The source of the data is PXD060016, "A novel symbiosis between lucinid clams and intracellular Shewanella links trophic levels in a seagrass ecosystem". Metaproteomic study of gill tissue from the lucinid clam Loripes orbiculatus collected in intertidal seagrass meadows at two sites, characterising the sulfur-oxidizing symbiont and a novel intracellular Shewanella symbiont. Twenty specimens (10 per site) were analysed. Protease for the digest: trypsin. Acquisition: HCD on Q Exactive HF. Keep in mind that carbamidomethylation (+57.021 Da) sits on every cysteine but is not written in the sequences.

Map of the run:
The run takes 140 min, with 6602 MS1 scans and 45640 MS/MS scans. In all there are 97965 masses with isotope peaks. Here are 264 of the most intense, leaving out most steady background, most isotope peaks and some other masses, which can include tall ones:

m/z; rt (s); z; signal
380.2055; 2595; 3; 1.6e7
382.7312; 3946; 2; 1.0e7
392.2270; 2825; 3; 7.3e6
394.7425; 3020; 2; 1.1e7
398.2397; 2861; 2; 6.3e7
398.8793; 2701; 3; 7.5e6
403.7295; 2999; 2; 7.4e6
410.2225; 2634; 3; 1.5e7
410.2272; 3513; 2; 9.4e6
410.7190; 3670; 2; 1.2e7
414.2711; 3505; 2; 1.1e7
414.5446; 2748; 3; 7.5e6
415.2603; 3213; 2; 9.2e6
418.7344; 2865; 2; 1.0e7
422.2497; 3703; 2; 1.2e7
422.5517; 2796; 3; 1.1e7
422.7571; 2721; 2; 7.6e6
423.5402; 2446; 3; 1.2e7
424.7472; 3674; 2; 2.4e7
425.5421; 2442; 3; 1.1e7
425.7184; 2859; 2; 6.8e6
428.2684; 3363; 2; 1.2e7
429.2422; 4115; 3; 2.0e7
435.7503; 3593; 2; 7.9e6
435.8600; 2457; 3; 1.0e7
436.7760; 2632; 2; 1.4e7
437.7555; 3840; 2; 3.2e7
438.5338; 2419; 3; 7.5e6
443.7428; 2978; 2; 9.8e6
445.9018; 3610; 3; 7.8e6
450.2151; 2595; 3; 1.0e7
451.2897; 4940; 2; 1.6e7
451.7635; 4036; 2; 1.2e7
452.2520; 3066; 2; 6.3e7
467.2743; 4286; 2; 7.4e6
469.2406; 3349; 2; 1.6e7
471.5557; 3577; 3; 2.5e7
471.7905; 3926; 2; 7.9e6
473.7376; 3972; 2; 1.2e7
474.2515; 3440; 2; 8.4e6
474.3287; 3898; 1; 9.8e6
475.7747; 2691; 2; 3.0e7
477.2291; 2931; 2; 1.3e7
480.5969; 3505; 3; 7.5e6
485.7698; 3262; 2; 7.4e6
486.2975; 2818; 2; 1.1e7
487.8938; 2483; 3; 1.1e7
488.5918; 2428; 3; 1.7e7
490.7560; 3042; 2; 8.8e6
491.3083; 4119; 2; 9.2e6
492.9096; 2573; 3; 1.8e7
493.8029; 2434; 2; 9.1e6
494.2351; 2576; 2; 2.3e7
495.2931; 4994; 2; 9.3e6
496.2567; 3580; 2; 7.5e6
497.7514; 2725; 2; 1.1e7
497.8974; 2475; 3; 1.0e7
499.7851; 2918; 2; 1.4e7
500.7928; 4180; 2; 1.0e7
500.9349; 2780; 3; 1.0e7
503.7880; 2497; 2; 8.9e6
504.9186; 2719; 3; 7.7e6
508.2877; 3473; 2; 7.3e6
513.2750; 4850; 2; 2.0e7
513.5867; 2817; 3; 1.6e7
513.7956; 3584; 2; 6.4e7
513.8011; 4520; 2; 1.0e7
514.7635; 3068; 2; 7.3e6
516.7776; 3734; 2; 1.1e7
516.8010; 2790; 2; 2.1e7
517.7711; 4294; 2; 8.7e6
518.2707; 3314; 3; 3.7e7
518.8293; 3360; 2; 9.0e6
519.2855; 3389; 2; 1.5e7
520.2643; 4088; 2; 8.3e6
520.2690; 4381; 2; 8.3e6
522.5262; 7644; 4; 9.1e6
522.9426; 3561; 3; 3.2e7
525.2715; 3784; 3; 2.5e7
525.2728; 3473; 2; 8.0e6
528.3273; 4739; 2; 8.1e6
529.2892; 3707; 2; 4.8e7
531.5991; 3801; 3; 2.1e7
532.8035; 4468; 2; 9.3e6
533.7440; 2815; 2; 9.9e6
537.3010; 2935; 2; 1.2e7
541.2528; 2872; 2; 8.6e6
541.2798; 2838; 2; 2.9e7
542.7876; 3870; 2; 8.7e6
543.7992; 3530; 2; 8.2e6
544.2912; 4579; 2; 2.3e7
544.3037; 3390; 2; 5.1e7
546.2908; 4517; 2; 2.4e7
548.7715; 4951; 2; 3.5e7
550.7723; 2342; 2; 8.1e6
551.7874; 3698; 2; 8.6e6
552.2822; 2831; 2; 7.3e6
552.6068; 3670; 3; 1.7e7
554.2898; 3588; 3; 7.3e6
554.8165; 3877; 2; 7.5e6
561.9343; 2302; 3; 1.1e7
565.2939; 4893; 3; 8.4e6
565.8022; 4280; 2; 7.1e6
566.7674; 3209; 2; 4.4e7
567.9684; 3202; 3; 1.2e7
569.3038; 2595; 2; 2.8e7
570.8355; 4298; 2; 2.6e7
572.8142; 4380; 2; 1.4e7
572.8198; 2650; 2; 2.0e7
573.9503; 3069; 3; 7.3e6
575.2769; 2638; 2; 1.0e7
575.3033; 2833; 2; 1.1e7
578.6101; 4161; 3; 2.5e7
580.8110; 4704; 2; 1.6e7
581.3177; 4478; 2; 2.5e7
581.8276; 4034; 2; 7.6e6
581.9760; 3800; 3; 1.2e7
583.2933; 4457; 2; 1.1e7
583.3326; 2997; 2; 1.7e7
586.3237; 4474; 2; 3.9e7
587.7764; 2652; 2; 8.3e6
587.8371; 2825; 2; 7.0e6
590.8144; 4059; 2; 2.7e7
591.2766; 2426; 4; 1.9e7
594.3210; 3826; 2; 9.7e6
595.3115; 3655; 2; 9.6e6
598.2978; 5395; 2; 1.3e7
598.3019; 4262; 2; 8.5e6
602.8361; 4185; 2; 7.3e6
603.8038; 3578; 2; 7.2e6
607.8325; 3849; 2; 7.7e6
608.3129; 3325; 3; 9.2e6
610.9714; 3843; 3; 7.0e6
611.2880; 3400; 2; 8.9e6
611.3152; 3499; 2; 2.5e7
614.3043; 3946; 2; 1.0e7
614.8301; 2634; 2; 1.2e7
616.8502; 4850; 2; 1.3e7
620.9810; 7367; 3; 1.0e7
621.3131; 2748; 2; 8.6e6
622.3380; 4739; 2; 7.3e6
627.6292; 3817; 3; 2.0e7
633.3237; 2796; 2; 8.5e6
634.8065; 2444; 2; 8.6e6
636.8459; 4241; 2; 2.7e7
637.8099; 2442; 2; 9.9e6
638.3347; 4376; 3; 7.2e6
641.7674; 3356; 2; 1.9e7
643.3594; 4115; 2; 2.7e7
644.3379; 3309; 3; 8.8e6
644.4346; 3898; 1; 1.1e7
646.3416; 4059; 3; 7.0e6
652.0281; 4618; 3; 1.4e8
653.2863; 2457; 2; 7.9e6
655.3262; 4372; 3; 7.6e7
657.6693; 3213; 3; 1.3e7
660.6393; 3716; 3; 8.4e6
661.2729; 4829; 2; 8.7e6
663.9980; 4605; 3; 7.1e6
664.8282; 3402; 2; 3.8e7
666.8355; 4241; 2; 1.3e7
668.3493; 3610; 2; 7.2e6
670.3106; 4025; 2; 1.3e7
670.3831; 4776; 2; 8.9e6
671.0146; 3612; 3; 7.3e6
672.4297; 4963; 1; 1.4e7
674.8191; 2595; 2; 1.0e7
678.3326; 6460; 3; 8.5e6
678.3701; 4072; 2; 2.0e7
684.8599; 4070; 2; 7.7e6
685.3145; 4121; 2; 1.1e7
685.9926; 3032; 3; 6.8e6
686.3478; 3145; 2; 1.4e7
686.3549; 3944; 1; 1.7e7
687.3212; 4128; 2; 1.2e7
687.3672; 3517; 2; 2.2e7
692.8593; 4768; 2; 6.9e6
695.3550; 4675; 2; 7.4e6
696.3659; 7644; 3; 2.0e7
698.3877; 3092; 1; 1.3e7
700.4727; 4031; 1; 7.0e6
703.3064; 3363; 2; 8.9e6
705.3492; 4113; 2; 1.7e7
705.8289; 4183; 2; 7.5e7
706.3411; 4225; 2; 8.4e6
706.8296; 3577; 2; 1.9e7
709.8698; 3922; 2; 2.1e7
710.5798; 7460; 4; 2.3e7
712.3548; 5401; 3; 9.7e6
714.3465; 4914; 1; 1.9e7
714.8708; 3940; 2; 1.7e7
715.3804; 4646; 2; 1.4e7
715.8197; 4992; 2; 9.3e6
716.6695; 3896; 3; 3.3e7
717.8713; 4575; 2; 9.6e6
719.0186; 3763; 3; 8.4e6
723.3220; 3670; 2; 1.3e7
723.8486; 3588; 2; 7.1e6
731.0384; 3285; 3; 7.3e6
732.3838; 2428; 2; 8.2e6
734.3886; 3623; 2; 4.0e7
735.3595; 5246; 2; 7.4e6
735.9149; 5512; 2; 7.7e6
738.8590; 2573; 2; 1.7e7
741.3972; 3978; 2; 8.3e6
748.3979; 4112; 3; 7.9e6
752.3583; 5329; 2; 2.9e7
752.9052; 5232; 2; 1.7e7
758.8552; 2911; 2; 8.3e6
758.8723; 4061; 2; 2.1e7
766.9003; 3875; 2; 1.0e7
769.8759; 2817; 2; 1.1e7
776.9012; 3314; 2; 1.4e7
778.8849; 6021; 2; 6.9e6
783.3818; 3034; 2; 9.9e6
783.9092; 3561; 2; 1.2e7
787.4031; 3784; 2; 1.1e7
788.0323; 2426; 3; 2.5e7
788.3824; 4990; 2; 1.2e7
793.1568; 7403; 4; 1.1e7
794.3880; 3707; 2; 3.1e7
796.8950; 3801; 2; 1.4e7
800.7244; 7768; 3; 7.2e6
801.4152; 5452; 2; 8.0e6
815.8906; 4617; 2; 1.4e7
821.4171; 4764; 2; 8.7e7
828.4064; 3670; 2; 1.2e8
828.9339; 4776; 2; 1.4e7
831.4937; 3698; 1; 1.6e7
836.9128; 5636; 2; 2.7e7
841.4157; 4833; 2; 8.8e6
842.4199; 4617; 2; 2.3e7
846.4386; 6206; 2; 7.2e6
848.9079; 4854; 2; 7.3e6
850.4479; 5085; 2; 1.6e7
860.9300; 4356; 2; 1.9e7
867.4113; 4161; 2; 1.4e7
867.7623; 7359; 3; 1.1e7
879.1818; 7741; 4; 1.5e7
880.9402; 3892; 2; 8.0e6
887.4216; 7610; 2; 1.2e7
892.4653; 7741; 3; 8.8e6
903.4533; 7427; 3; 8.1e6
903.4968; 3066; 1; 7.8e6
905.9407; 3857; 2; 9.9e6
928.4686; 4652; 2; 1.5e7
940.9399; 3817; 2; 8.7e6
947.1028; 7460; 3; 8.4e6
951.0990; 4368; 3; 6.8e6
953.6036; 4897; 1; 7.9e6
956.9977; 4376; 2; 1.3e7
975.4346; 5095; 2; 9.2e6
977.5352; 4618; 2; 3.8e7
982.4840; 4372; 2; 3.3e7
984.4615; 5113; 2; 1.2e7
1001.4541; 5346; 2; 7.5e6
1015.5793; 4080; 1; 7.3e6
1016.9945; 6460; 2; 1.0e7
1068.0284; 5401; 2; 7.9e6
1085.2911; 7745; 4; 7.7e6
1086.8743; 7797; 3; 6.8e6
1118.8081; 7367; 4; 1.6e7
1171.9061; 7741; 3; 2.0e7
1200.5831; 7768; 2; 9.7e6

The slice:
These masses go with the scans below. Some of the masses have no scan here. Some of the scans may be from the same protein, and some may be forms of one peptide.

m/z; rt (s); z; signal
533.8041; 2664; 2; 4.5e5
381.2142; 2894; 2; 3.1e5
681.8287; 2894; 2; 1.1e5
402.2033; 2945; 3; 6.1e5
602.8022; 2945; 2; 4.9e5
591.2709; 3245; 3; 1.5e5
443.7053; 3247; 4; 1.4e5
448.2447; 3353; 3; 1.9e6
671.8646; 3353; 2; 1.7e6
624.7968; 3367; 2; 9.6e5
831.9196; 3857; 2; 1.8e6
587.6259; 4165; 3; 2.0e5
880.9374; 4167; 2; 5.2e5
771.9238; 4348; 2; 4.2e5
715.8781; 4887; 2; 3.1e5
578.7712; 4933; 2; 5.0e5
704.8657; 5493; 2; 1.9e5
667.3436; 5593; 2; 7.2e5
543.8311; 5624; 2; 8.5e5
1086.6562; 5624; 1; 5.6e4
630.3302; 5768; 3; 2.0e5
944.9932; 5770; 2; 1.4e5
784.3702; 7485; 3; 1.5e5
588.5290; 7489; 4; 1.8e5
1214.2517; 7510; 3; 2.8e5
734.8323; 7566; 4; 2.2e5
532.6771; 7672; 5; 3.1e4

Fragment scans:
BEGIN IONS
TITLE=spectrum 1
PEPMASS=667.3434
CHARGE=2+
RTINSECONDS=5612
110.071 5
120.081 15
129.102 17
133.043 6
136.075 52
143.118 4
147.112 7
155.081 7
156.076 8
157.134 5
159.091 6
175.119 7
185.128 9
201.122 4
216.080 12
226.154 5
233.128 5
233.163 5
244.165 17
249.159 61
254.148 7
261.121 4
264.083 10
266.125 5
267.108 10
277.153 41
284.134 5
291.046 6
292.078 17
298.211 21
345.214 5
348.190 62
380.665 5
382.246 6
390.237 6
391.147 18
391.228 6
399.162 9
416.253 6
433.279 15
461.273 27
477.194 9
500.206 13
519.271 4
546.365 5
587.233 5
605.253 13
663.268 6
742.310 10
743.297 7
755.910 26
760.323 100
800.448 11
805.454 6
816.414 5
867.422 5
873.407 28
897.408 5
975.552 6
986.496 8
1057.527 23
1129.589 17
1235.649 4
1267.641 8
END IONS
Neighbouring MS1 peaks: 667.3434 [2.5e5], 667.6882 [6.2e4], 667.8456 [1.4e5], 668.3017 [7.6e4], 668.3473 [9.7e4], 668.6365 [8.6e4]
Peaks accounted for: 110.071 immonium H, 136.075 immonium Y, 156.076 y1, 157.134 int. LA-CO, 185.128 int. LA, 233.128 int. PY-CO, 249.159 a2, 261.121 int. PY, 266.125 y2-H2O, 267.108 y2-NH3, 277.153 b2, 284.134 y2, 298.211 int. LAL, 348.190 b3, 380.665 y6^2+, 399.162 y3, 433.279 a4, 461.273 b4, 477.194 int. PYTD, 500.206 y4, 605.253 int. PYTDQ, 663.268 y5, 742.310 y6-H2O, 743.297 y6-NH3, 760.323 y6, 873.407 y7, 986.496 y8, 1057.527 y9
Sequence: YLALLPYTDQH - 0.50; else YIALLPYTDQH - 0.50
Leucine and isoleucine cannot be told apart here.
Source protein: Small ribosomal subunit protein bS18 (rpsR, A0A944M7L0, Candidatus Thiodiazotropha)

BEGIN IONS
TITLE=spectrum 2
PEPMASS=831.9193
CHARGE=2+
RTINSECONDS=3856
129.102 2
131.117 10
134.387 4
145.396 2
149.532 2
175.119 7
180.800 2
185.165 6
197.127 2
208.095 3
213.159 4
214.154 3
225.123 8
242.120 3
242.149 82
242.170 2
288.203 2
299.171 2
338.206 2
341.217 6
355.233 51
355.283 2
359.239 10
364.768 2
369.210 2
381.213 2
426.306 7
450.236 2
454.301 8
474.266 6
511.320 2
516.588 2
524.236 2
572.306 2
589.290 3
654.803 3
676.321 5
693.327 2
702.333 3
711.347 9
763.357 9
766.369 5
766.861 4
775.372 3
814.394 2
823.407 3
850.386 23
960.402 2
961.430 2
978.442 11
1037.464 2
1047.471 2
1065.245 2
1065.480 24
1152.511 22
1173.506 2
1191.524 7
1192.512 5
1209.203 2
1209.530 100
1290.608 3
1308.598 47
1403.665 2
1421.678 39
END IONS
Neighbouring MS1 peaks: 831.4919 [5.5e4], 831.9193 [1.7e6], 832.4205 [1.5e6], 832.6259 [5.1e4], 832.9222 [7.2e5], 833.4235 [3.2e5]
Peaks accounted for: 175.119 y1, 185.165 int. LV-CO, 213.159 int. LV, 214.154 a2, 225.123 b2-NH3, 242.149 b2, 288.203 y2, 338.206 b3-NH3, 341.217 int. QLV, 355.233 b3, 359.239 y3, 426.306 a4, 454.301 b4, 474.266 y4, 511.320 b5, 524.236 y10-H2O^2+, 589.290 y5, 654.803 y13^2+, 676.321 y6, 702.333 y14-H2O^2+, 711.347 y14^2+, 763.357 y7, 766.369 y15-H2O^2+, 766.861 y15-NH3^2+, 775.372 y15^2+, 823.407 precursor-NH3^2+, 850.386 y8, 961.430 y9-NH3, 978.442 y9, 1047.471 y10-H2O, 1065.480 y10, 1152.511 y11, 1191.524 y12-H2O, 1192.512 y12-NH3, 1209.530 y12, 1308.598 y13, 1403.665 y14-H2O, 1421.678 y14
Sequence: IQLVGSSQSSSDDAIR - 0.99
Source protein: Dodecin family protein (JAZ07_21440, A0A9E4P495, Candidatus Thiodiazotropha)

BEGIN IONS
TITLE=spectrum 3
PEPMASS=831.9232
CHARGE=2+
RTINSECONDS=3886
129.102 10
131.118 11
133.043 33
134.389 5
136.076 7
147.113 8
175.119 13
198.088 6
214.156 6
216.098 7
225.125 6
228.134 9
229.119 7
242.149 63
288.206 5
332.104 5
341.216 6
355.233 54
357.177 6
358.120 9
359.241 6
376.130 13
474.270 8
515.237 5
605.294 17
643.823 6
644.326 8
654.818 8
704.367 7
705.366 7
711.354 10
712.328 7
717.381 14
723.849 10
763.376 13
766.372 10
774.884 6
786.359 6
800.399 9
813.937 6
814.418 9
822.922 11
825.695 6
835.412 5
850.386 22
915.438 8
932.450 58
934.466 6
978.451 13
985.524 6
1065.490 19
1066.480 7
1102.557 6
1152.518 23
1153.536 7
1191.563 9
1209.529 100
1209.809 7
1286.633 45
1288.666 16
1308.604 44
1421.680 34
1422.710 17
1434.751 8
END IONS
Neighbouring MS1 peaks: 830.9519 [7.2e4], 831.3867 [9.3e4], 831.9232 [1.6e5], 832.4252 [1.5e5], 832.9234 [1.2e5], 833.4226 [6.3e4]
The same precursor as scan 2 and at about the same time. The peaks in common include that scan's y9, y10, y11, y12, y13, y13^2+, y14 and y14^2+.
Peaks accounted for: 175.119 y1, 198.088 int. SQ-H2O, 214.156 a2, 216.098 int. SQ, 225.125 b2-NH3, 242.149 b2, 288.206 y2, 355.233 b3, 359.241 y3, 474.270 y4, 654.818 y13^2+, 711.354 y14^2+, 766.372 y15-H2O^2+, 822.922 precursor-H2O^2+, 850.386 y8, 978.451 y9, 1065.490 y10, 1152.518 y11, 1209.529 y12, 1308.604 y13, 1421.680 y14
Sequence: IQLVGSSQSSSDDAIR - 0.99
Source protein: Dodecin family protein (JAZ07_21440, A0A9E4P495, Candidatus Thiodiazotropha)

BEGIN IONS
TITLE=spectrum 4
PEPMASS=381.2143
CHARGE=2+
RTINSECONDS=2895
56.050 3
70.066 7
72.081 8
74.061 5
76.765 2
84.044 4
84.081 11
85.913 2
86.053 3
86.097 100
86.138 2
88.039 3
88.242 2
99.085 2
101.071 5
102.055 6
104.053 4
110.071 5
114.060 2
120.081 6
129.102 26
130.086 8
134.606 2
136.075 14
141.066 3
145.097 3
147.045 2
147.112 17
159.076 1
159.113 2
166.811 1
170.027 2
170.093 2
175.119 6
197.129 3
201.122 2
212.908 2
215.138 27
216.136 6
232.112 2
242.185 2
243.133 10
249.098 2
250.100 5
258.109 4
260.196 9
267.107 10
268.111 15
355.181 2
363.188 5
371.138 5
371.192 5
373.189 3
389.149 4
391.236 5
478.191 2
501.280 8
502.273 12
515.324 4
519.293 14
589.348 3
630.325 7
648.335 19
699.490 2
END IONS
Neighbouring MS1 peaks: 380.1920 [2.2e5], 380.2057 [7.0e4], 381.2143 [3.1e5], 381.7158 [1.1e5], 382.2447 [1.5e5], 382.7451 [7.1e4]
Peaks accounted for: 84.044 immonium E-H2O, 84.081 immonium K-NH3, 86.097 immonium L/I, 102.055 immonium E, 104.053 immonium M, 129.102 y1-H2O, 130.086 y1-NH3, 147.112 y1, 215.138 a2, 242.185 y2-H2O, 243.133 b2, 258.109 int. EAG, 260.196 y2, 371.192 b4, 373.189 int. AGML, 389.149 int. EAGM, 391.236 y3, 502.273 y5-NH3, 519.293 y5, 630.325 y6-H2O, 648.335 y6
Sequence: IEAGMLK - 0.85
Source protein: Uncharacterized protein (JAZ07_16885, A0A9E4N5S7, Candidatus Thiodiazotropha)

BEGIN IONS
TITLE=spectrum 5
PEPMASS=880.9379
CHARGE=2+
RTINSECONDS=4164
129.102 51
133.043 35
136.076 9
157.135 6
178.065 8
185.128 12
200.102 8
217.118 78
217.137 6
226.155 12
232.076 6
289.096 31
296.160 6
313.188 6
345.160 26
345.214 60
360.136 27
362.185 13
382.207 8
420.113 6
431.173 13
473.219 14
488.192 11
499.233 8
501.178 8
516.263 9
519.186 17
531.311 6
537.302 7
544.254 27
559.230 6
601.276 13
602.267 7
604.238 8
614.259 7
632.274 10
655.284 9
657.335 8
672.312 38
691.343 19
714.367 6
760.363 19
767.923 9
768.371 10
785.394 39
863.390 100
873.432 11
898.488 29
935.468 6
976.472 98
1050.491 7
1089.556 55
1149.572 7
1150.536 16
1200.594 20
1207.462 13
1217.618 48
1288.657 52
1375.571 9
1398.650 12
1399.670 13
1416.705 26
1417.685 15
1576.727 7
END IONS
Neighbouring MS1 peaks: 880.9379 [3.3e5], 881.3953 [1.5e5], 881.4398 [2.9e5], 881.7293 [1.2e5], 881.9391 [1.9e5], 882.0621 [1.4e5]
Peaks accounted for: 133.043 immonium C(cam), 157.135 a2, 185.128 b2, 200.102 int. QA, 217.118 y2, 226.155 int. KP, 232.076 int. AC, 289.096 int. CQ, 313.188 int. AQI, 345.160 b3, 345.214 y3, 431.173 int. ACQA, 473.219 b4, 488.192 int. CQAQ, 531.311 y5, 544.254 b5, 655.284 b6-NH3, 672.312 b6, 691.343 y6, 768.371 b7-NH3, 785.394 b7, 863.390 y8, 898.488 b8, 976.472 y9, 1089.556 y10, 1200.594 y11-NH3, 1217.618 y11, 1288.657 y12, 1398.650 b13-H2O, 1399.670 y13-NH3, 1416.705 y13, 1576.727 y14
Sequence: LACQAQILGDCSVKPT - 0.99
Source protein: 2Fe-2S iron-sulfur cluster binding domain-containing protein (JAZ07_01795, A0A9E4K9P2, Candidatus Thiodiazotropha)

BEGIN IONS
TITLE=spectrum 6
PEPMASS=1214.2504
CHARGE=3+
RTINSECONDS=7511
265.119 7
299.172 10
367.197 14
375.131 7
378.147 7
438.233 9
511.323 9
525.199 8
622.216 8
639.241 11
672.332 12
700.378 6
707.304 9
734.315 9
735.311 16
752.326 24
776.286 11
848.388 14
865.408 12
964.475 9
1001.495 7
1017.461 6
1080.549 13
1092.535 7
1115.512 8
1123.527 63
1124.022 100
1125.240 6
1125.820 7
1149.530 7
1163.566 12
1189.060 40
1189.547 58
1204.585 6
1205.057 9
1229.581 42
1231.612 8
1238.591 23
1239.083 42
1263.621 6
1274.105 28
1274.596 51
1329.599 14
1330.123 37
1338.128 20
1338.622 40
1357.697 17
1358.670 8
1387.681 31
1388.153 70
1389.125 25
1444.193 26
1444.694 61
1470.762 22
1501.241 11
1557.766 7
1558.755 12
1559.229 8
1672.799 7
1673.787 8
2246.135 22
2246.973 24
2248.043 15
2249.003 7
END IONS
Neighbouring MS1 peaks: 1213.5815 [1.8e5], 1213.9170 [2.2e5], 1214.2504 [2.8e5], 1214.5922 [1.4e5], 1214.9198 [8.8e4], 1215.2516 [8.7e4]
Peaks accounted for: 265.119 b2, 299.172 int. VQA, 367.197 y3, 375.131 int. MEN, 378.147 b3-H2O, 438.233 y4, 525.199 b4, 622.216 b5-NH3, 639.241 b5, 672.332 y6, 734.315 b6-H2O, 735.311 b6-NH3, 752.326 b6, 848.388 b7-NH3, 865.408 b7, 964.475 b8, 1001.495 y9, 1092.535 b9, 1115.512 y10-NH3, 1123.527 y20^2+, 1124.022 y20^2+ iso1, 1163.566 b10, 1189.060 y21^2+, 1229.581 y11, 1238.591 y22^2+, 1239.083 y22^2+ iso1, 1274.105 y23^2+, 1274.596 y23^2+ iso1, 1329.599 y24-NH3^2+, 1338.128 y24^2+, 1338.622 y24^2+ iso1, 1357.697 y12, 1387.681 y25^2+, 1444.193 y26^2+, 1444.694 y26^2+ iso1, 1470.762 y13, 1557.766 y28^2+, 1672.799 y15
Sequence: YTMENIIVQAVMPTCSQSDIKPMETVSFAYGK with an M+2 precursor - 0.90; else YTMENIIVQAVMPTCSQ[+0.9840]SDIKPMETVSFAYGK with an M+1 precursor - 0.05
Either deamidation, or the instrument picked a heavier isotope.
Source protein: Type VI secretion system tube protein Hcp (JAZ07_22300, A0A9E4N7U1, Candidatus Thiodiazotropha)

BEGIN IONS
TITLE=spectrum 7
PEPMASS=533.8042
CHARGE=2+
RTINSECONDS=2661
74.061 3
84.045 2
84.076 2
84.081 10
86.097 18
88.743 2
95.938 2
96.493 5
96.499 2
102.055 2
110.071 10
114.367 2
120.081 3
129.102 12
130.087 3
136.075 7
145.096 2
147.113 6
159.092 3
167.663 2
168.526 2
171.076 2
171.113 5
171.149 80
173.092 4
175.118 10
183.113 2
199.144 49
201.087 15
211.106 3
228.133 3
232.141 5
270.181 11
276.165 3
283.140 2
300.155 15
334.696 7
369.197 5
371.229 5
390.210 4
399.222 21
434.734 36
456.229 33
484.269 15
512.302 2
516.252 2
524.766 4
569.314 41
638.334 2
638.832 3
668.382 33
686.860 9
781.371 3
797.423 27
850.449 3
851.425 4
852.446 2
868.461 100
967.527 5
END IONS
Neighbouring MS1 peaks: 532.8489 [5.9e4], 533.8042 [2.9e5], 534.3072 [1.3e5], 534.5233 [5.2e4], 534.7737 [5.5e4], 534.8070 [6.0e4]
Peaks accounted for: 84.045 immonium E-H2O, 86.097 immonium L/I, 102.055 immonium E, 110.071 immonium H, 171.113 int. VA, 171.149 a2, 173.092 int. AE-CO, 175.118 y1, 199.144 b2, 201.087 int. AE, 232.141 y2, 270.181 b3, 300.155 int. VAE, 334.696 y6^2+, 369.197 y3, 371.229 a4, 390.210 y7-H2O^2+, 399.222 b4, 434.734 y8^2+, 456.229 y4, 484.269 y9^2+, 569.314 y5, 668.382 y6, 797.423 y7, 850.449 y8-H2O, 868.461 y8, 967.527 y9
Sequence: VVAEVISHGR - 0.99

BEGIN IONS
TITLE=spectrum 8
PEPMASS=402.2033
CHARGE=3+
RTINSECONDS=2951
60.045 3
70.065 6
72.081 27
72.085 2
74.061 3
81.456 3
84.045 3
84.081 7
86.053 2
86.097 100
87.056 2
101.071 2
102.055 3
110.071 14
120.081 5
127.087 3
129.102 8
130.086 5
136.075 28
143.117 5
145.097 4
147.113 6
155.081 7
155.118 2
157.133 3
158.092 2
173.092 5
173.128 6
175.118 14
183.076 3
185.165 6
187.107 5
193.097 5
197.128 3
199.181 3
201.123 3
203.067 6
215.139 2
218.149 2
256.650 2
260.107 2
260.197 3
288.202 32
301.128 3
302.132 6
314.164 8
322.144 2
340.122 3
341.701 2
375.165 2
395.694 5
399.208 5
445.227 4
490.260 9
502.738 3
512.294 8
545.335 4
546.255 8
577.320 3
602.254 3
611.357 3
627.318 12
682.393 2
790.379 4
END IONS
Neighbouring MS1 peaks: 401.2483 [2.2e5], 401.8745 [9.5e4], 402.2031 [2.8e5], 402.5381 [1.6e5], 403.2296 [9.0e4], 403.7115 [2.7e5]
Peaks accounted for: 60.045 immonium S, 72.081 immonium V, 86.097 immonium L/I, 110.071 immonium H, 136.075 immonium Y, 158.092 y1-NH3, 173.128 a2, 175.118 y1, 201.123 b2, 203.067 int. SD, 288.202 y2, 301.128 int. YH, 302.132 int. SDV, 314.164 y5^2+, 340.122 int. HSD, 395.694 y6^2+, 445.227 y7^2+, 490.260 y4, 502.738 y8^2+, 546.255 y9^2+, 627.318 y5, 790.379 y6
Sequence: LSDVYHSDLR - 0.99
Apparently also in the isolation window: EAGYTAVISHR (3+), giving 399.208 y3, 512.294 y4, 611.357 y5, 682.393 y6

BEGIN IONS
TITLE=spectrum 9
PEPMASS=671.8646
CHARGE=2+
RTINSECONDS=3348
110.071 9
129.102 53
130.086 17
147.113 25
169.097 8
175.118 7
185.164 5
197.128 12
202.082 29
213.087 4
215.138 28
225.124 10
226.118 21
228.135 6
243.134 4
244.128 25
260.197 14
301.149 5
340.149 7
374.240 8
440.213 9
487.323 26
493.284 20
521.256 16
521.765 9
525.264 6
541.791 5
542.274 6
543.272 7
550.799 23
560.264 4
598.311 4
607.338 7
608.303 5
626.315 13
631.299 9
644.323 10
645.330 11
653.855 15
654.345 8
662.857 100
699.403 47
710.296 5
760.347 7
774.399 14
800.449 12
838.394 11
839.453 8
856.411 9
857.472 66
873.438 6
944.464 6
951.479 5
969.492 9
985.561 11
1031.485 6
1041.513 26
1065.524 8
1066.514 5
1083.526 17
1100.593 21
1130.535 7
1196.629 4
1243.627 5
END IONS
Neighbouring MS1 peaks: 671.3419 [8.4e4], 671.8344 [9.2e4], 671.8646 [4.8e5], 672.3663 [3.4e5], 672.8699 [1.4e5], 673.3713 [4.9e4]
Peaks accounted for: 129.102 y1-H2O, 130.086 y1-NH3, 147.113 y1, 213.087 int. PD, 215.138 a2, 225.124 b2-H2O, 228.135 int. LN, 243.134 b2, 244.128 int. DK, 260.197 y2, 340.149 b3-H2O, 374.240 y3, 440.213 int. PDLN, 487.323 y4, 493.284 y9^2+, 525.264 b5-H2O, 541.791 y10-H2O^2+, 542.274 b10^2+, 543.272 b5, 550.799 y10^2+, 607.338 y11^2+, 626.315 b6-H2O, 644.323 b6, 662.857 precursor-H2O^2+, 699.403 y6, 800.449 y7, 838.394 b8-H2O, 839.453 y8-H2O, 856.411 b8, 857.472 y8, 951.479 b9-H2O, 969.492 b9, 985.561 y9, 1065.524 b10-H2O, 1066.514 b10-NH3, 1083.526 b10, 1100.593 y10, 1196.629 b11
Sequence: EIDKGTPDLNIK - 0.99
Source protein: Type VI secretion system tube protein Hcp (JAZ07_22300, A0A9E4N7U1, Candidatus Thiodiazotropha)
Apparently also in the isolation window: SNVPALEACPQR (2+), giving 175.118 y1, 202.082 b2, 301.149 b3, 560.264 y4, 631.299 y5, 944.464 y8, 1041.513 y9

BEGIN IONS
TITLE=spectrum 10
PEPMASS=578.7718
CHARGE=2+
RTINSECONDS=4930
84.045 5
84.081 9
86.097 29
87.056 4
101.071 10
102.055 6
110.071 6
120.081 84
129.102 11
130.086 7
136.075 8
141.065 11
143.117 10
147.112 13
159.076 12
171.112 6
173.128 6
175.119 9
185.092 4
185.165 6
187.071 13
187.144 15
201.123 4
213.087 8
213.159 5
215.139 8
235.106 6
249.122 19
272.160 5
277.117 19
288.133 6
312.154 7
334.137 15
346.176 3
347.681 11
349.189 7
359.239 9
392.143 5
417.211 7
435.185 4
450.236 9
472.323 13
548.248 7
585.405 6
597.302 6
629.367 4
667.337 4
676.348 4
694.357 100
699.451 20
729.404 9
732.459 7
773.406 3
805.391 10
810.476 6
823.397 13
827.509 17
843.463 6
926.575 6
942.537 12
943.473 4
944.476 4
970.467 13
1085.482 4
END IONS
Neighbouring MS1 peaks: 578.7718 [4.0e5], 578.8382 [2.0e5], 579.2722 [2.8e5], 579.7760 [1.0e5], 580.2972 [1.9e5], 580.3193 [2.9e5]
Peaks accounted for: 84.045 immonium E-H2O, 84.081 immonium K-NH3, 102.055 immonium E, 120.081 immonium F, 129.102 y1-H2O, 130.086 y1-NH3, 147.112 y1, 159.076 a2, 187.071 b2, 249.122 int. FT, 277.117 int. FE, 334.137 b3, 346.176 int. PFT, 347.681 y6^2+, 349.189 y3, 392.143 int. DFE, 417.211 int. PFTA, 450.236 y4, 548.248 int. PFTAM, 597.302 y5, 676.348 y6-H2O, 694.357 y6, 805.391 y7-H2O, 823.397 y7, 970.467 y8, 1085.482 y9
Sequence: ADFEPFTAMK - 0.99
Source protein: Type VI secretion system tube protein Hcp (JAZ07_22300, A0A9E4N7U1, Candidatus Thiodiazotropha)

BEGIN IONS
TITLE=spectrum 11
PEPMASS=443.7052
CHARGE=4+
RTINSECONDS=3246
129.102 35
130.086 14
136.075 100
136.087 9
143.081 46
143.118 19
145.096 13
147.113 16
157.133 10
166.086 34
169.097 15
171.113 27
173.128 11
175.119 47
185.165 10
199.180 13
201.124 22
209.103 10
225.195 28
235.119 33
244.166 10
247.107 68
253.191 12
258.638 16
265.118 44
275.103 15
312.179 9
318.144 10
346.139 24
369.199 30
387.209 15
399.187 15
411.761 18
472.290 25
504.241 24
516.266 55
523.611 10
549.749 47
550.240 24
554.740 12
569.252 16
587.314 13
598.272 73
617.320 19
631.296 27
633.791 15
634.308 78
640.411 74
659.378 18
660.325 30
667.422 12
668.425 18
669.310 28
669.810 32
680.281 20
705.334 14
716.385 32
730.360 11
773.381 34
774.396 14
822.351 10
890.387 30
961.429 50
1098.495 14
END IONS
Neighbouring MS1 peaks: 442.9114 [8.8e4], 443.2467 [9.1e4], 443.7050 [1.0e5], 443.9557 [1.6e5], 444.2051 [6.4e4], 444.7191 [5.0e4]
Peaks accounted for: 136.075 immonium Y, 175.119 y1, 258.638 y4^2+, 265.118 a2, 275.103 b2-H2O, 312.179 y2, 346.139 b3-H2O, 369.199 y3, 399.187 y10^3+, 516.266 y4, 549.749 y9^2+, 598.272 y10^2+, 631.296 y5, 633.791 y11^2+, 669.310 y12^2+, 669.810 y12^2+ iso1, 680.281 int. PHACVD, 730.360 y6, 890.387 y7, 961.429 y8, 1098.495 y9
Sequence: EYAAAAPHACVDFGHR - 0.99

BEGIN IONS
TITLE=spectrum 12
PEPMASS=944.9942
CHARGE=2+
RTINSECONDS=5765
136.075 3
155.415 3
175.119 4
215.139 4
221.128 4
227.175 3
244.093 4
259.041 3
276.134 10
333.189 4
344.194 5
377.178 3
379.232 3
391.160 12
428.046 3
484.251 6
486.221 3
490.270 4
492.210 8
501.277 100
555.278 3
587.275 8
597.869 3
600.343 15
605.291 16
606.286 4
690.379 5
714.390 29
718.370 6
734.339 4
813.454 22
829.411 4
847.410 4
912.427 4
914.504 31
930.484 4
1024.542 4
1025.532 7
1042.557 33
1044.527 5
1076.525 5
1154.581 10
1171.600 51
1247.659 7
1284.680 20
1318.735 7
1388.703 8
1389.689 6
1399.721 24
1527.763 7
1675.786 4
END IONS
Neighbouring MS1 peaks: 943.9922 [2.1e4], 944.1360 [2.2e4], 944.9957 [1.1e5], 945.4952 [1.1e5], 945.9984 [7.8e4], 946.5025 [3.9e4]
Peaks accounted for: 175.119 y1, 215.139 b2, 244.093 int. QD, 276.134 int. FQ, 333.189 y3, 344.194 b3-H2O, 391.160 int. FQD, 484.251 y5-NH3, 486.221 int. QDIE, 490.270 b4, 492.210 int. TFQD, 501.277 y5, 587.275 b5-H2O, 600.343 y6, 605.291 b5, 690.379 a6, 714.390 y7, 718.370 b6, 813.454 y8, 829.411 b7-H2O, 847.410 b7, 914.504 y9, 1024.542 y10-H2O, 1025.532 y10-NH3, 1042.557 y10, 1076.525 b9, 1154.581 y11-NH3, 1171.600 y11, 1284.680 y12, 1388.703 b12, 1399.721 y13, 1527.763 y14
Sequence: ITFQDIEQTVNVPAGTR - 0.99
Source protein: 2Fe-2S iron-sulfur cluster binding domain-containing protein (JAZ07_01795, A0A9E4K9P2, Candidatus Thiodiazotropha)

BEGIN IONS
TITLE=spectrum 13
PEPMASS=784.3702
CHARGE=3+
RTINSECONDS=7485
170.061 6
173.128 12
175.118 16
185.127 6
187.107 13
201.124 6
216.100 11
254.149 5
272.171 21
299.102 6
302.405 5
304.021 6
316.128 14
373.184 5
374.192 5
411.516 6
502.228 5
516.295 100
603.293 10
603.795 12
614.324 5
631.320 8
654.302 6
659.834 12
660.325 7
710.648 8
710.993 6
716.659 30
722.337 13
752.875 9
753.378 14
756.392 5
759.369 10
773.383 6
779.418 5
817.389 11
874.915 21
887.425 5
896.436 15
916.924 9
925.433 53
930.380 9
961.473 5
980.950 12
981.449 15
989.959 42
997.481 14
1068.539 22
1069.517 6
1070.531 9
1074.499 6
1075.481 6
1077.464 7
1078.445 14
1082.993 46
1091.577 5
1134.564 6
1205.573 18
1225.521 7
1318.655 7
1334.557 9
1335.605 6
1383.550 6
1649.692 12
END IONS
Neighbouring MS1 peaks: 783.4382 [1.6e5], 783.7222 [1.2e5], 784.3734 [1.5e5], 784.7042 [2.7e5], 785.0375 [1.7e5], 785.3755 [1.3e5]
Peaks accounted for: 175.118 y1, 187.107 b2, 316.128 int. WE, 373.184 b3, 502.228 b4, 516.295 y4, 603.293 y10^2+, 603.795 y10^2+ iso1, 631.320 y5, 659.834 y11^2+, 752.875 y12^2+, 753.378 y12^2+ iso1, 759.369 y6, 817.389 y13^2+, 874.915 y14^2+, 896.436 y7, 916.924 y15-NH3^2+, 925.433 y15^2+, 980.950 y16-H2O^2+, 981.449 y16-NH3^2+, 989.959 y16^2+, 997.481 y8, 1068.539 y9, 1082.993 y17^2+, 1205.573 y10, 1318.655 y11
Sequence: SVWETDEWLHATHQDPMLR - 0.99
Source protein: Aldehyde ferredoxin oxidoreductase (JAZ07_02715, A0A9E4KAX5, Candidatus Thiodiazotropha)

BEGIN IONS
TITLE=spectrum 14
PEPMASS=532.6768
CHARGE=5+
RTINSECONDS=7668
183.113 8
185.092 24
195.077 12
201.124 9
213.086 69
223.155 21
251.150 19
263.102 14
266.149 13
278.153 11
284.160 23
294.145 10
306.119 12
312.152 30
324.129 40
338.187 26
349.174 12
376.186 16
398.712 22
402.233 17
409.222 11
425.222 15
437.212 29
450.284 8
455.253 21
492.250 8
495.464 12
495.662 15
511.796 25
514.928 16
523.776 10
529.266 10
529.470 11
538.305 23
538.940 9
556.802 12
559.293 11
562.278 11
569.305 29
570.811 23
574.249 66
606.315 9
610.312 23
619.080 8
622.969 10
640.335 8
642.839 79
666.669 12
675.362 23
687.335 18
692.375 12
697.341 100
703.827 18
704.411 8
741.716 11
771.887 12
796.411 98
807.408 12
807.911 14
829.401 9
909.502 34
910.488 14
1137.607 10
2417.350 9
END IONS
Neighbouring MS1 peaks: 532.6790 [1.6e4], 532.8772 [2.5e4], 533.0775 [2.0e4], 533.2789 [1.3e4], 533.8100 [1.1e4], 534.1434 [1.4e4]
Peaks accounted for: 278.153 y2, 306.119 b3-H2O, 324.129 b3, 338.187 y5^2+, 402.233 y6^2+, 409.222 a4, 425.222 y3, 437.212 b4, 495.464 y21^5+, 495.662 y21^5+ iso1, 514.928 b13^3+, 523.776 y9^2+, 529.266 precursor-NH3^5+, 529.470 precursor-NH3^5+ iso1, 538.305 y4, 559.293 y10^2+, 570.811 b10^2+, 666.669 y17^3+, 675.362 y5, 703.827 y12^2+, 704.411 int. PKIEVH, 741.716 y19^3+, 771.887 b13^2+, 807.408 b14^2+, 807.911 b14^2+ iso1
Sequence: GEHIPKIEVHLCEAAGDKHIFMK - 0.99
Source protein: Type VI secretion system tube protein Hcp (JAZ07_22300, A0A9E4N7U1, Candidatus Thiodiazotropha)

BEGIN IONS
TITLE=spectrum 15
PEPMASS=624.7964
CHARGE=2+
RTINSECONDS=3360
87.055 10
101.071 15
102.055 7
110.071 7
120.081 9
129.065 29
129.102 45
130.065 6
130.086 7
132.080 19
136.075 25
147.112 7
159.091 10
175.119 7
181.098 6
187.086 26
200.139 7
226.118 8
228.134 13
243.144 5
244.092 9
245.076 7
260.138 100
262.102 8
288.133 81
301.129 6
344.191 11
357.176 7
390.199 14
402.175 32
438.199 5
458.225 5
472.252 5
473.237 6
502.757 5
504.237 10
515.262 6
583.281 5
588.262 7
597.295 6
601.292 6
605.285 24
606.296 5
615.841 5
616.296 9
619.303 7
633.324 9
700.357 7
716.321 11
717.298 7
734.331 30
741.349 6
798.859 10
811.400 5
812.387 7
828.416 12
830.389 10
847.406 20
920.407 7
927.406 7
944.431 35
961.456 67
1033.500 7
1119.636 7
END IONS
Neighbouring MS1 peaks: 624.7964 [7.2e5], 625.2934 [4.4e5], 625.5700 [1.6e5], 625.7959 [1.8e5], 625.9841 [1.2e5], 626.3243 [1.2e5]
Peaks accounted for: 87.055 immonium N, 101.071 immonium Q, 102.055 immonium E, 159.091 immonium W, 200.139 int. NL-CO, 228.134 int. NL, 243.144 int. NK, 244.092 y2-H2O, 245.076 y2-NH3, 260.138 a2, 262.102 y2, 288.133 b2, 301.129 int. WN, 344.191 int. TNK, 357.176 int. NLE, 390.199 y3, 402.175 b3, 458.225 int. NLET, 472.252 int. TNKQ, 473.237 int. ETNK, 504.237 y4, 515.262 b4, 588.262 y5-NH3, 605.285 y5, 716.321 y6-H2O, 717.298 y6-NH3, 734.331 y6, 830.389 y7-NH3, 847.406 y7, 944.431 y8-NH3, 961.456 y8
Sequence: TWNLETNKQD - 0.99
Source protein: Type VI secretion system tube protein Hcp (JAZ07_22300, A0A9E4N7U1, Candidatus Thiodiazotropha)

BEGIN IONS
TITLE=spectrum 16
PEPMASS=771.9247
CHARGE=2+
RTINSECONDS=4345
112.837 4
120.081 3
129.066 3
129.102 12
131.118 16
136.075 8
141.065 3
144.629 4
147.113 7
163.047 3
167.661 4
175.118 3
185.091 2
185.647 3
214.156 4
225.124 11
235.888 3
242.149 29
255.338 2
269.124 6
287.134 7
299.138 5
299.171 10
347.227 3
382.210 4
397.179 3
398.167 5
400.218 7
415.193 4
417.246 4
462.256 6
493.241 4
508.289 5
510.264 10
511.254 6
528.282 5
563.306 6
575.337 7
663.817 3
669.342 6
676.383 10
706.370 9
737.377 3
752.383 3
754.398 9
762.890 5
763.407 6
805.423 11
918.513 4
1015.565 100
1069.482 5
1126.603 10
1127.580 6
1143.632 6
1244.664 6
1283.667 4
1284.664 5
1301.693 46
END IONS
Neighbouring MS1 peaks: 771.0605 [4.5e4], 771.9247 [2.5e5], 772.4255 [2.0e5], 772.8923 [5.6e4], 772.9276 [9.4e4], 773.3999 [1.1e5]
Peaks accounted for: nothing assigned
Sequence: no peptide assigned

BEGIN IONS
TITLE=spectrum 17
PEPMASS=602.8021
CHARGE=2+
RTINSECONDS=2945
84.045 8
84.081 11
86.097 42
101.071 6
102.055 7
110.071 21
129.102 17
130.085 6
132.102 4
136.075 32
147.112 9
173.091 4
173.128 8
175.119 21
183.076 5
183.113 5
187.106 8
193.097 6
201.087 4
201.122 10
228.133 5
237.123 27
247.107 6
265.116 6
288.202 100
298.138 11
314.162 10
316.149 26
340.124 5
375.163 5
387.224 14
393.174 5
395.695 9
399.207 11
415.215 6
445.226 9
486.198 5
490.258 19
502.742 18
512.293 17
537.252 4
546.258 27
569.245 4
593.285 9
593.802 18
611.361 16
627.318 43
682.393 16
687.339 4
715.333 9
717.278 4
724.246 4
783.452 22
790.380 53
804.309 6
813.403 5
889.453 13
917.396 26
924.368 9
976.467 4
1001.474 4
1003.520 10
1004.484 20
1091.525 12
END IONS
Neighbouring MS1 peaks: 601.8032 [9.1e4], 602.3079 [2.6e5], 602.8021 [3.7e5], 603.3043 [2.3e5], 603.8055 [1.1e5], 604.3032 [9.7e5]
Same neutral mass as scan 8, at another charge and at about the same time. The peaks in common include that scan's y4, y5, y5^2+, y6, y6^2+, y7^2+, y8^2+ and y9^2+.
Peaks accounted for: 86.097 immonium L/I, 110.071 immonium H, 136.075 immonium Y, 173.128 a2, 175.119 y1, 183.113 b2-H2O, 201.122 b2, 288.202 y2, 298.138 b3-H2O, 314.162 y5^2+, 316.149 b3, 340.124 int. HSD, 387.224 a4, 395.695 y6^2+, 415.215 b4, 445.226 y7^2+, 490.258 y4, 502.742 y8^2+, 537.252 y9-H2O^2+, 546.258 y9^2+, 593.802 precursor-H2O^2+, 627.318 y5, 687.339 a6, 715.333 b6, 790.380 y6, 889.453 y7, 917.396 b8, 1004.484 y8
Sequence: LSDVYHSDLR - 0.99

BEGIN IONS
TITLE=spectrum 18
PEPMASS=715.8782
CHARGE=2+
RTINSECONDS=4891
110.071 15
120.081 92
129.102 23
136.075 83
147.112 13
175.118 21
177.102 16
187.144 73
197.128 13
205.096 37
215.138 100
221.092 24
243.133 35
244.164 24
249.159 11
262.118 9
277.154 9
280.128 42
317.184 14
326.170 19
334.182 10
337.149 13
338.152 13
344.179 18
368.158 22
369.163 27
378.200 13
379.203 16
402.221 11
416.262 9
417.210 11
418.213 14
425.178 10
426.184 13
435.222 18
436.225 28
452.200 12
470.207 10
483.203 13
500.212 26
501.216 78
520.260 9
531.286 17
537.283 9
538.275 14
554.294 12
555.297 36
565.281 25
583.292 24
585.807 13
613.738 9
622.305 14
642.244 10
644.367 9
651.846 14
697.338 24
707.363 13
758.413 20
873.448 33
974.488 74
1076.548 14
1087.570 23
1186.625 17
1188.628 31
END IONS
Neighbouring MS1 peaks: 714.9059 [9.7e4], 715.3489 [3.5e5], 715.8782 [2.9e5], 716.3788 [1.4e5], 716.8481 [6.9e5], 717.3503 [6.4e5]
Peaks accounted for: 175.118 y1, 215.138 a2, 243.133 b2, 326.170 b3-H2O, 344.179 b3, 416.262 y4, 531.286 y5, 585.807 y11-H2O^2+, 644.367 y6, 707.363 precursor-NH3^2+, 758.413 y7, 873.448 y8, 974.488 y9, 1087.570 y10, 1188.628 y11
Sequence: LETLTDNIDLAGR - 0.99
Source protein: endopeptidase La (JAZ07_07580, A0A9E4N4R1, Candidatus Thiodiazotropha)

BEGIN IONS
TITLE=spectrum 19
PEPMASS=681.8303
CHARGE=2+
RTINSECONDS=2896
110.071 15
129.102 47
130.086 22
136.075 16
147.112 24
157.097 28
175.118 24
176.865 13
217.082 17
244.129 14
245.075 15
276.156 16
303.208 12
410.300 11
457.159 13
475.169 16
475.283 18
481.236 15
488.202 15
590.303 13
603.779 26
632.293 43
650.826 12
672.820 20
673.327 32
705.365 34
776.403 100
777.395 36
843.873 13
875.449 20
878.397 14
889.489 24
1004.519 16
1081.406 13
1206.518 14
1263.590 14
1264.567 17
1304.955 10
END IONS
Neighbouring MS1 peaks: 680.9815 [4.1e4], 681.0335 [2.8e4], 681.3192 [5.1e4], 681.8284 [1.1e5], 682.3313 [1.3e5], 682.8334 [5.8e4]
Peaks accounted for: 129.102 a2, 130.086 y1-NH3, 147.112 y1, 157.097 b2, 217.082 int. DE-CO, 244.129 b3, 245.075 int. DE, 276.156 y2, 475.283 y4, 488.202 b5, 590.303 y5, 603.779 y10^2+, 632.293 y11^2+, 672.820 precursor-H2O^2+, 673.327 precursor-NH3^2+, 776.403 y6, 875.449 y7, 1004.519 y8, 1263.590 y11
Sequence: VGSDEVWDKAEK - 0.99
Source protein: Threonine--tRNA ligase (thrS, A0A944M7B5, Candidatus Thiodiazotropha)

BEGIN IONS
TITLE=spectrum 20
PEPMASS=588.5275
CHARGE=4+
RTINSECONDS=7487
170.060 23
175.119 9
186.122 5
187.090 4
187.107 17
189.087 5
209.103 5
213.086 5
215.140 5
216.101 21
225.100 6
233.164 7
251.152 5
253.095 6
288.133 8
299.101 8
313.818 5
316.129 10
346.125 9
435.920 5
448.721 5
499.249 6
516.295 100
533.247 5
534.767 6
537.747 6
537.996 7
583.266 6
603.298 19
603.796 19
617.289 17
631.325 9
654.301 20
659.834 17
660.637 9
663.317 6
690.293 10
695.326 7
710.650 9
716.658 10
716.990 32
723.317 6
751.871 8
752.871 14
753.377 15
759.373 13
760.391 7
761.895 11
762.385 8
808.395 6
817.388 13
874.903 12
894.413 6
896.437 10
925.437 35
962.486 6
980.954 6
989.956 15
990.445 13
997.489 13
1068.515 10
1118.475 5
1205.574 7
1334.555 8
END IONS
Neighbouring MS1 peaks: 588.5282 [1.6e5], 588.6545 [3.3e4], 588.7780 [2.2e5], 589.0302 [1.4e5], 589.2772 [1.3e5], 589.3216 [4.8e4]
Same neutral mass as scan 13, at another charge and at about the same time. Recurring here: that scan's y10, y10^2+, y11^2+, y12^2+, y13^2+, y14^2+, y15^2+ and y16^2+.
Peaks accounted for: 175.119 y1, 187.107 b2, 209.103 int. HA, 213.086 int. DP, 251.152 int. LH, 288.133 int. WE-CO, 316.129 int. WE, 346.125 int. ETD, 448.721 y7^2+, 499.249 y8^2+, 516.295 y4, 534.767 y9^2+, 603.298 y10^2+, 603.796 y10^2+ iso1, 617.289 y15^3+, 631.325 y5, 659.834 y11^2+, 752.871 y12^2+, 753.377 y12^2+ iso1, 759.373 y6, 808.395 y13-H2O^2+, 817.388 y13^2+, 874.903 y14^2+, 896.437 y7, 925.437 y15^2+, 980.954 y16-H2O^2+, 989.956 y16^2+, 997.489 y8, 1068.515 y9, 1205.574 y10
Sequence: SVWETDEWLHATHQDPMLR - 0.99
Source protein: Aldehyde ferredoxin oxidoreductase (JAZ07_02715, A0A9E4KAX5, Candidatus Thiodiazotropha)

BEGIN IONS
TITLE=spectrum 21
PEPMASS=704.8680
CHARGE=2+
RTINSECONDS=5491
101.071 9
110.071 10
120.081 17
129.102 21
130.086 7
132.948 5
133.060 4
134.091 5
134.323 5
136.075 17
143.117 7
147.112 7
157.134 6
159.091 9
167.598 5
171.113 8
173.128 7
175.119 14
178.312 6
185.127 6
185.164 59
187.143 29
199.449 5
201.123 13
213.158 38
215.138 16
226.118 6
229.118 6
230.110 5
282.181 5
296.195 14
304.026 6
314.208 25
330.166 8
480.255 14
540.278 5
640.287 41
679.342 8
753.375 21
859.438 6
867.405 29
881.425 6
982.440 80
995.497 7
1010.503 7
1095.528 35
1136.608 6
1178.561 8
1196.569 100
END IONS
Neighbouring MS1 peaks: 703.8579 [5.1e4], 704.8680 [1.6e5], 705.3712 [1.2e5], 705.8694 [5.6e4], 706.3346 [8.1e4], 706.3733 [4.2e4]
Peaks accounted for: 120.081 immonium F, 173.128 int. VT-CO, 175.119 y1, 185.164 a2, 187.143 int. TL-CO, 201.123 int. VT, 213.158 b2, 215.138 int. TL, 229.118 int. LD, 296.195 b3-H2O, 314.208 b3, 330.166 int. TLD, 480.255 y4, 640.287 y5, 753.375 y6, 867.405 y7, 982.440 y8, 1095.528 y9, 1178.561 y10-H2O, 1196.569 y10
Sequence: LVTLDNLCTGFR - 0.99
Source protein: UDP-glucose 4-epimerase (JAZ07_15080, A0A9E4KDQ3, Candidatus Thiodiazotropha)

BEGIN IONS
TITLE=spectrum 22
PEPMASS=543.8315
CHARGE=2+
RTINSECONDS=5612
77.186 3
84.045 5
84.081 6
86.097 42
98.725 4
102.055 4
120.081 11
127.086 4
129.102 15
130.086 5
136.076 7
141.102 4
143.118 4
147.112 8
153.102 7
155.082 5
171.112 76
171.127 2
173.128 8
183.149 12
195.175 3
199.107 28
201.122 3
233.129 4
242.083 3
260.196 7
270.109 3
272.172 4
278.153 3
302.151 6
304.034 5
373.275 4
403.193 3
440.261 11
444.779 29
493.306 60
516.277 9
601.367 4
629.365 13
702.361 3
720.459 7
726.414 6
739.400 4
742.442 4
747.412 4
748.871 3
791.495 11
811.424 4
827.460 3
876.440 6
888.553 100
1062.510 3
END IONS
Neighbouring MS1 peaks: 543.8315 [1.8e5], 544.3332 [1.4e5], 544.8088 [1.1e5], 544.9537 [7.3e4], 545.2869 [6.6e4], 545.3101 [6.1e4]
Peaks accounted for: 84.081 immonium K-NH3, 86.097 immonium L/I, 120.081 immonium F, 129.102 y1-H2O, 130.086 y1-NH3, 147.112 y1, 171.112 a2, 199.107 b2, 260.196 y2, 278.153 b3-H2O, 373.275 y3, 403.193 int. PASF, 444.779 y8^2+, 493.306 y9^2+, 516.277 int. PASFL, 629.365 int. PASFLL, 720.459 y6, 791.495 y7, 827.460 b8, 888.553 y8
Sequence: TPPASFLLLK - 0.95

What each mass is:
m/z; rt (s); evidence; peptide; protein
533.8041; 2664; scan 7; VVAEVISHGR; -
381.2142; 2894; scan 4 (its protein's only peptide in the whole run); IEAGMLK; Uncharacterized protein (A0A9E4N5S7) (rests on one peptide)
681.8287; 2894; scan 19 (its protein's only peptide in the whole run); VGSDEVWDKAEK; thrS (rests on one peptide)
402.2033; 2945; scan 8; LSDVYHSDLR; -
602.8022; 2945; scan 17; LSDVYHSDLR; -
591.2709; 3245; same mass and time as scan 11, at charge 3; EYAAAAPHACVDFGHR; -
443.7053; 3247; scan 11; EYAAAAPHACVDFGHR; -
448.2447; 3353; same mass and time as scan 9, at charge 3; EIDKGTPDLNIK; Type VI secretion system tube protein Hcp (A0A9E4N7U1)
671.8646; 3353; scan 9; EIDKGTPDLNIK; Type VI secretion system tube protein Hcp (A0A9E4N7U1)
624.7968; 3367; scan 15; TWNLETNKQD; Type VI secretion system tube protein Hcp (A0A9E4N7U1)
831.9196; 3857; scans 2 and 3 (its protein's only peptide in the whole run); IQLVGSSQSSSDDAIR; Dodecin family protein (A0A9E4P495) (rests on one peptide)
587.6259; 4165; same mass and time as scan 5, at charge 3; LACQAQILGDCSVKPT; 2Fe-2S iron-sulfur cluster binding domain-containing protein (A0A9E4K9P2)
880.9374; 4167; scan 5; LACQAQILGDCSVKPT; 2Fe-2S iron-sulfur cluster binding domain-containing protein (A0A9E4K9P2)
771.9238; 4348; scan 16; unknown; -
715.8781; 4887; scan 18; LETLTDNIDLAGR; endopeptidase La (A0A9E4N4R1)
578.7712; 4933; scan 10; ADFEPFTAMK; Type VI secretion system tube protein Hcp (A0A9E4N7U1)
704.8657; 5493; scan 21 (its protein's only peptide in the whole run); LVTLDNLCTGFR; UDP-glucose 4-epimerase (A0A9E4KDQ3) (rests on one peptide)
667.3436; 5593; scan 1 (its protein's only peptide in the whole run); YLALLPYTDQH (I or L uncertain); rpsR (rests on one peptide)
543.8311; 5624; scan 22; TPPASFLLLK; -
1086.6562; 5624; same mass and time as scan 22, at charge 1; TPPASFLLLK; -
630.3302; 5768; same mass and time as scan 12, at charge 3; ITFQDIEQTVNVPAGTR; 2Fe-2S iron-sulfur cluster binding domain-containing protein (A0A9E4K9P2)
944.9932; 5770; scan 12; ITFQDIEQTVNVPAGTR; 2Fe-2S iron-sulfur cluster binding domain-containing protein (A0A9E4K9P2)
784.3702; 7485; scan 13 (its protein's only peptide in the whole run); SVWETDEWLHATHQDPMLR; Aldehyde ferredoxin oxidoreductase (A0A9E4KAX5) (rests on one peptide)
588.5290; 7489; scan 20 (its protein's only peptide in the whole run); SVWETDEWLHATHQDPMLR; Aldehyde ferredoxin oxidoreductase (A0A9E4KAX5) (rests on one peptide)
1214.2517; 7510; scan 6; YTMENIIVQAVMPTCSQSDIKPMETVSFAYGK with an M+2 precursor; Type VI secretion system tube protein Hcp (A0A9E4N7U1)
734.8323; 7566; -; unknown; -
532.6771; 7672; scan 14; GEHIPKIEVHLCEAAGDKHIFMK; Type VI secretion system tube protein Hcp (A0A9E4N7U1)

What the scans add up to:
- Scans 5 and 12: 2 peptides of 2Fe-2S iron-sulfur cluster binding domain-containing protein (JAZ07_01795, A0A9E4K9P2, Candidatus Thiodiazotropha). These scans cover residues 6-22 and 79-94 of its 94 residues.
- Scans 6, 9, 10, 14 and 15: 5 peptides of Type VI secretion system tube protein Hcp (JAZ07_22300, A0A9E4N7U1, Candidatus Thiodiazotropha). These scans cover residues 52-73, 77-131 and 152-161 of its 161 residues.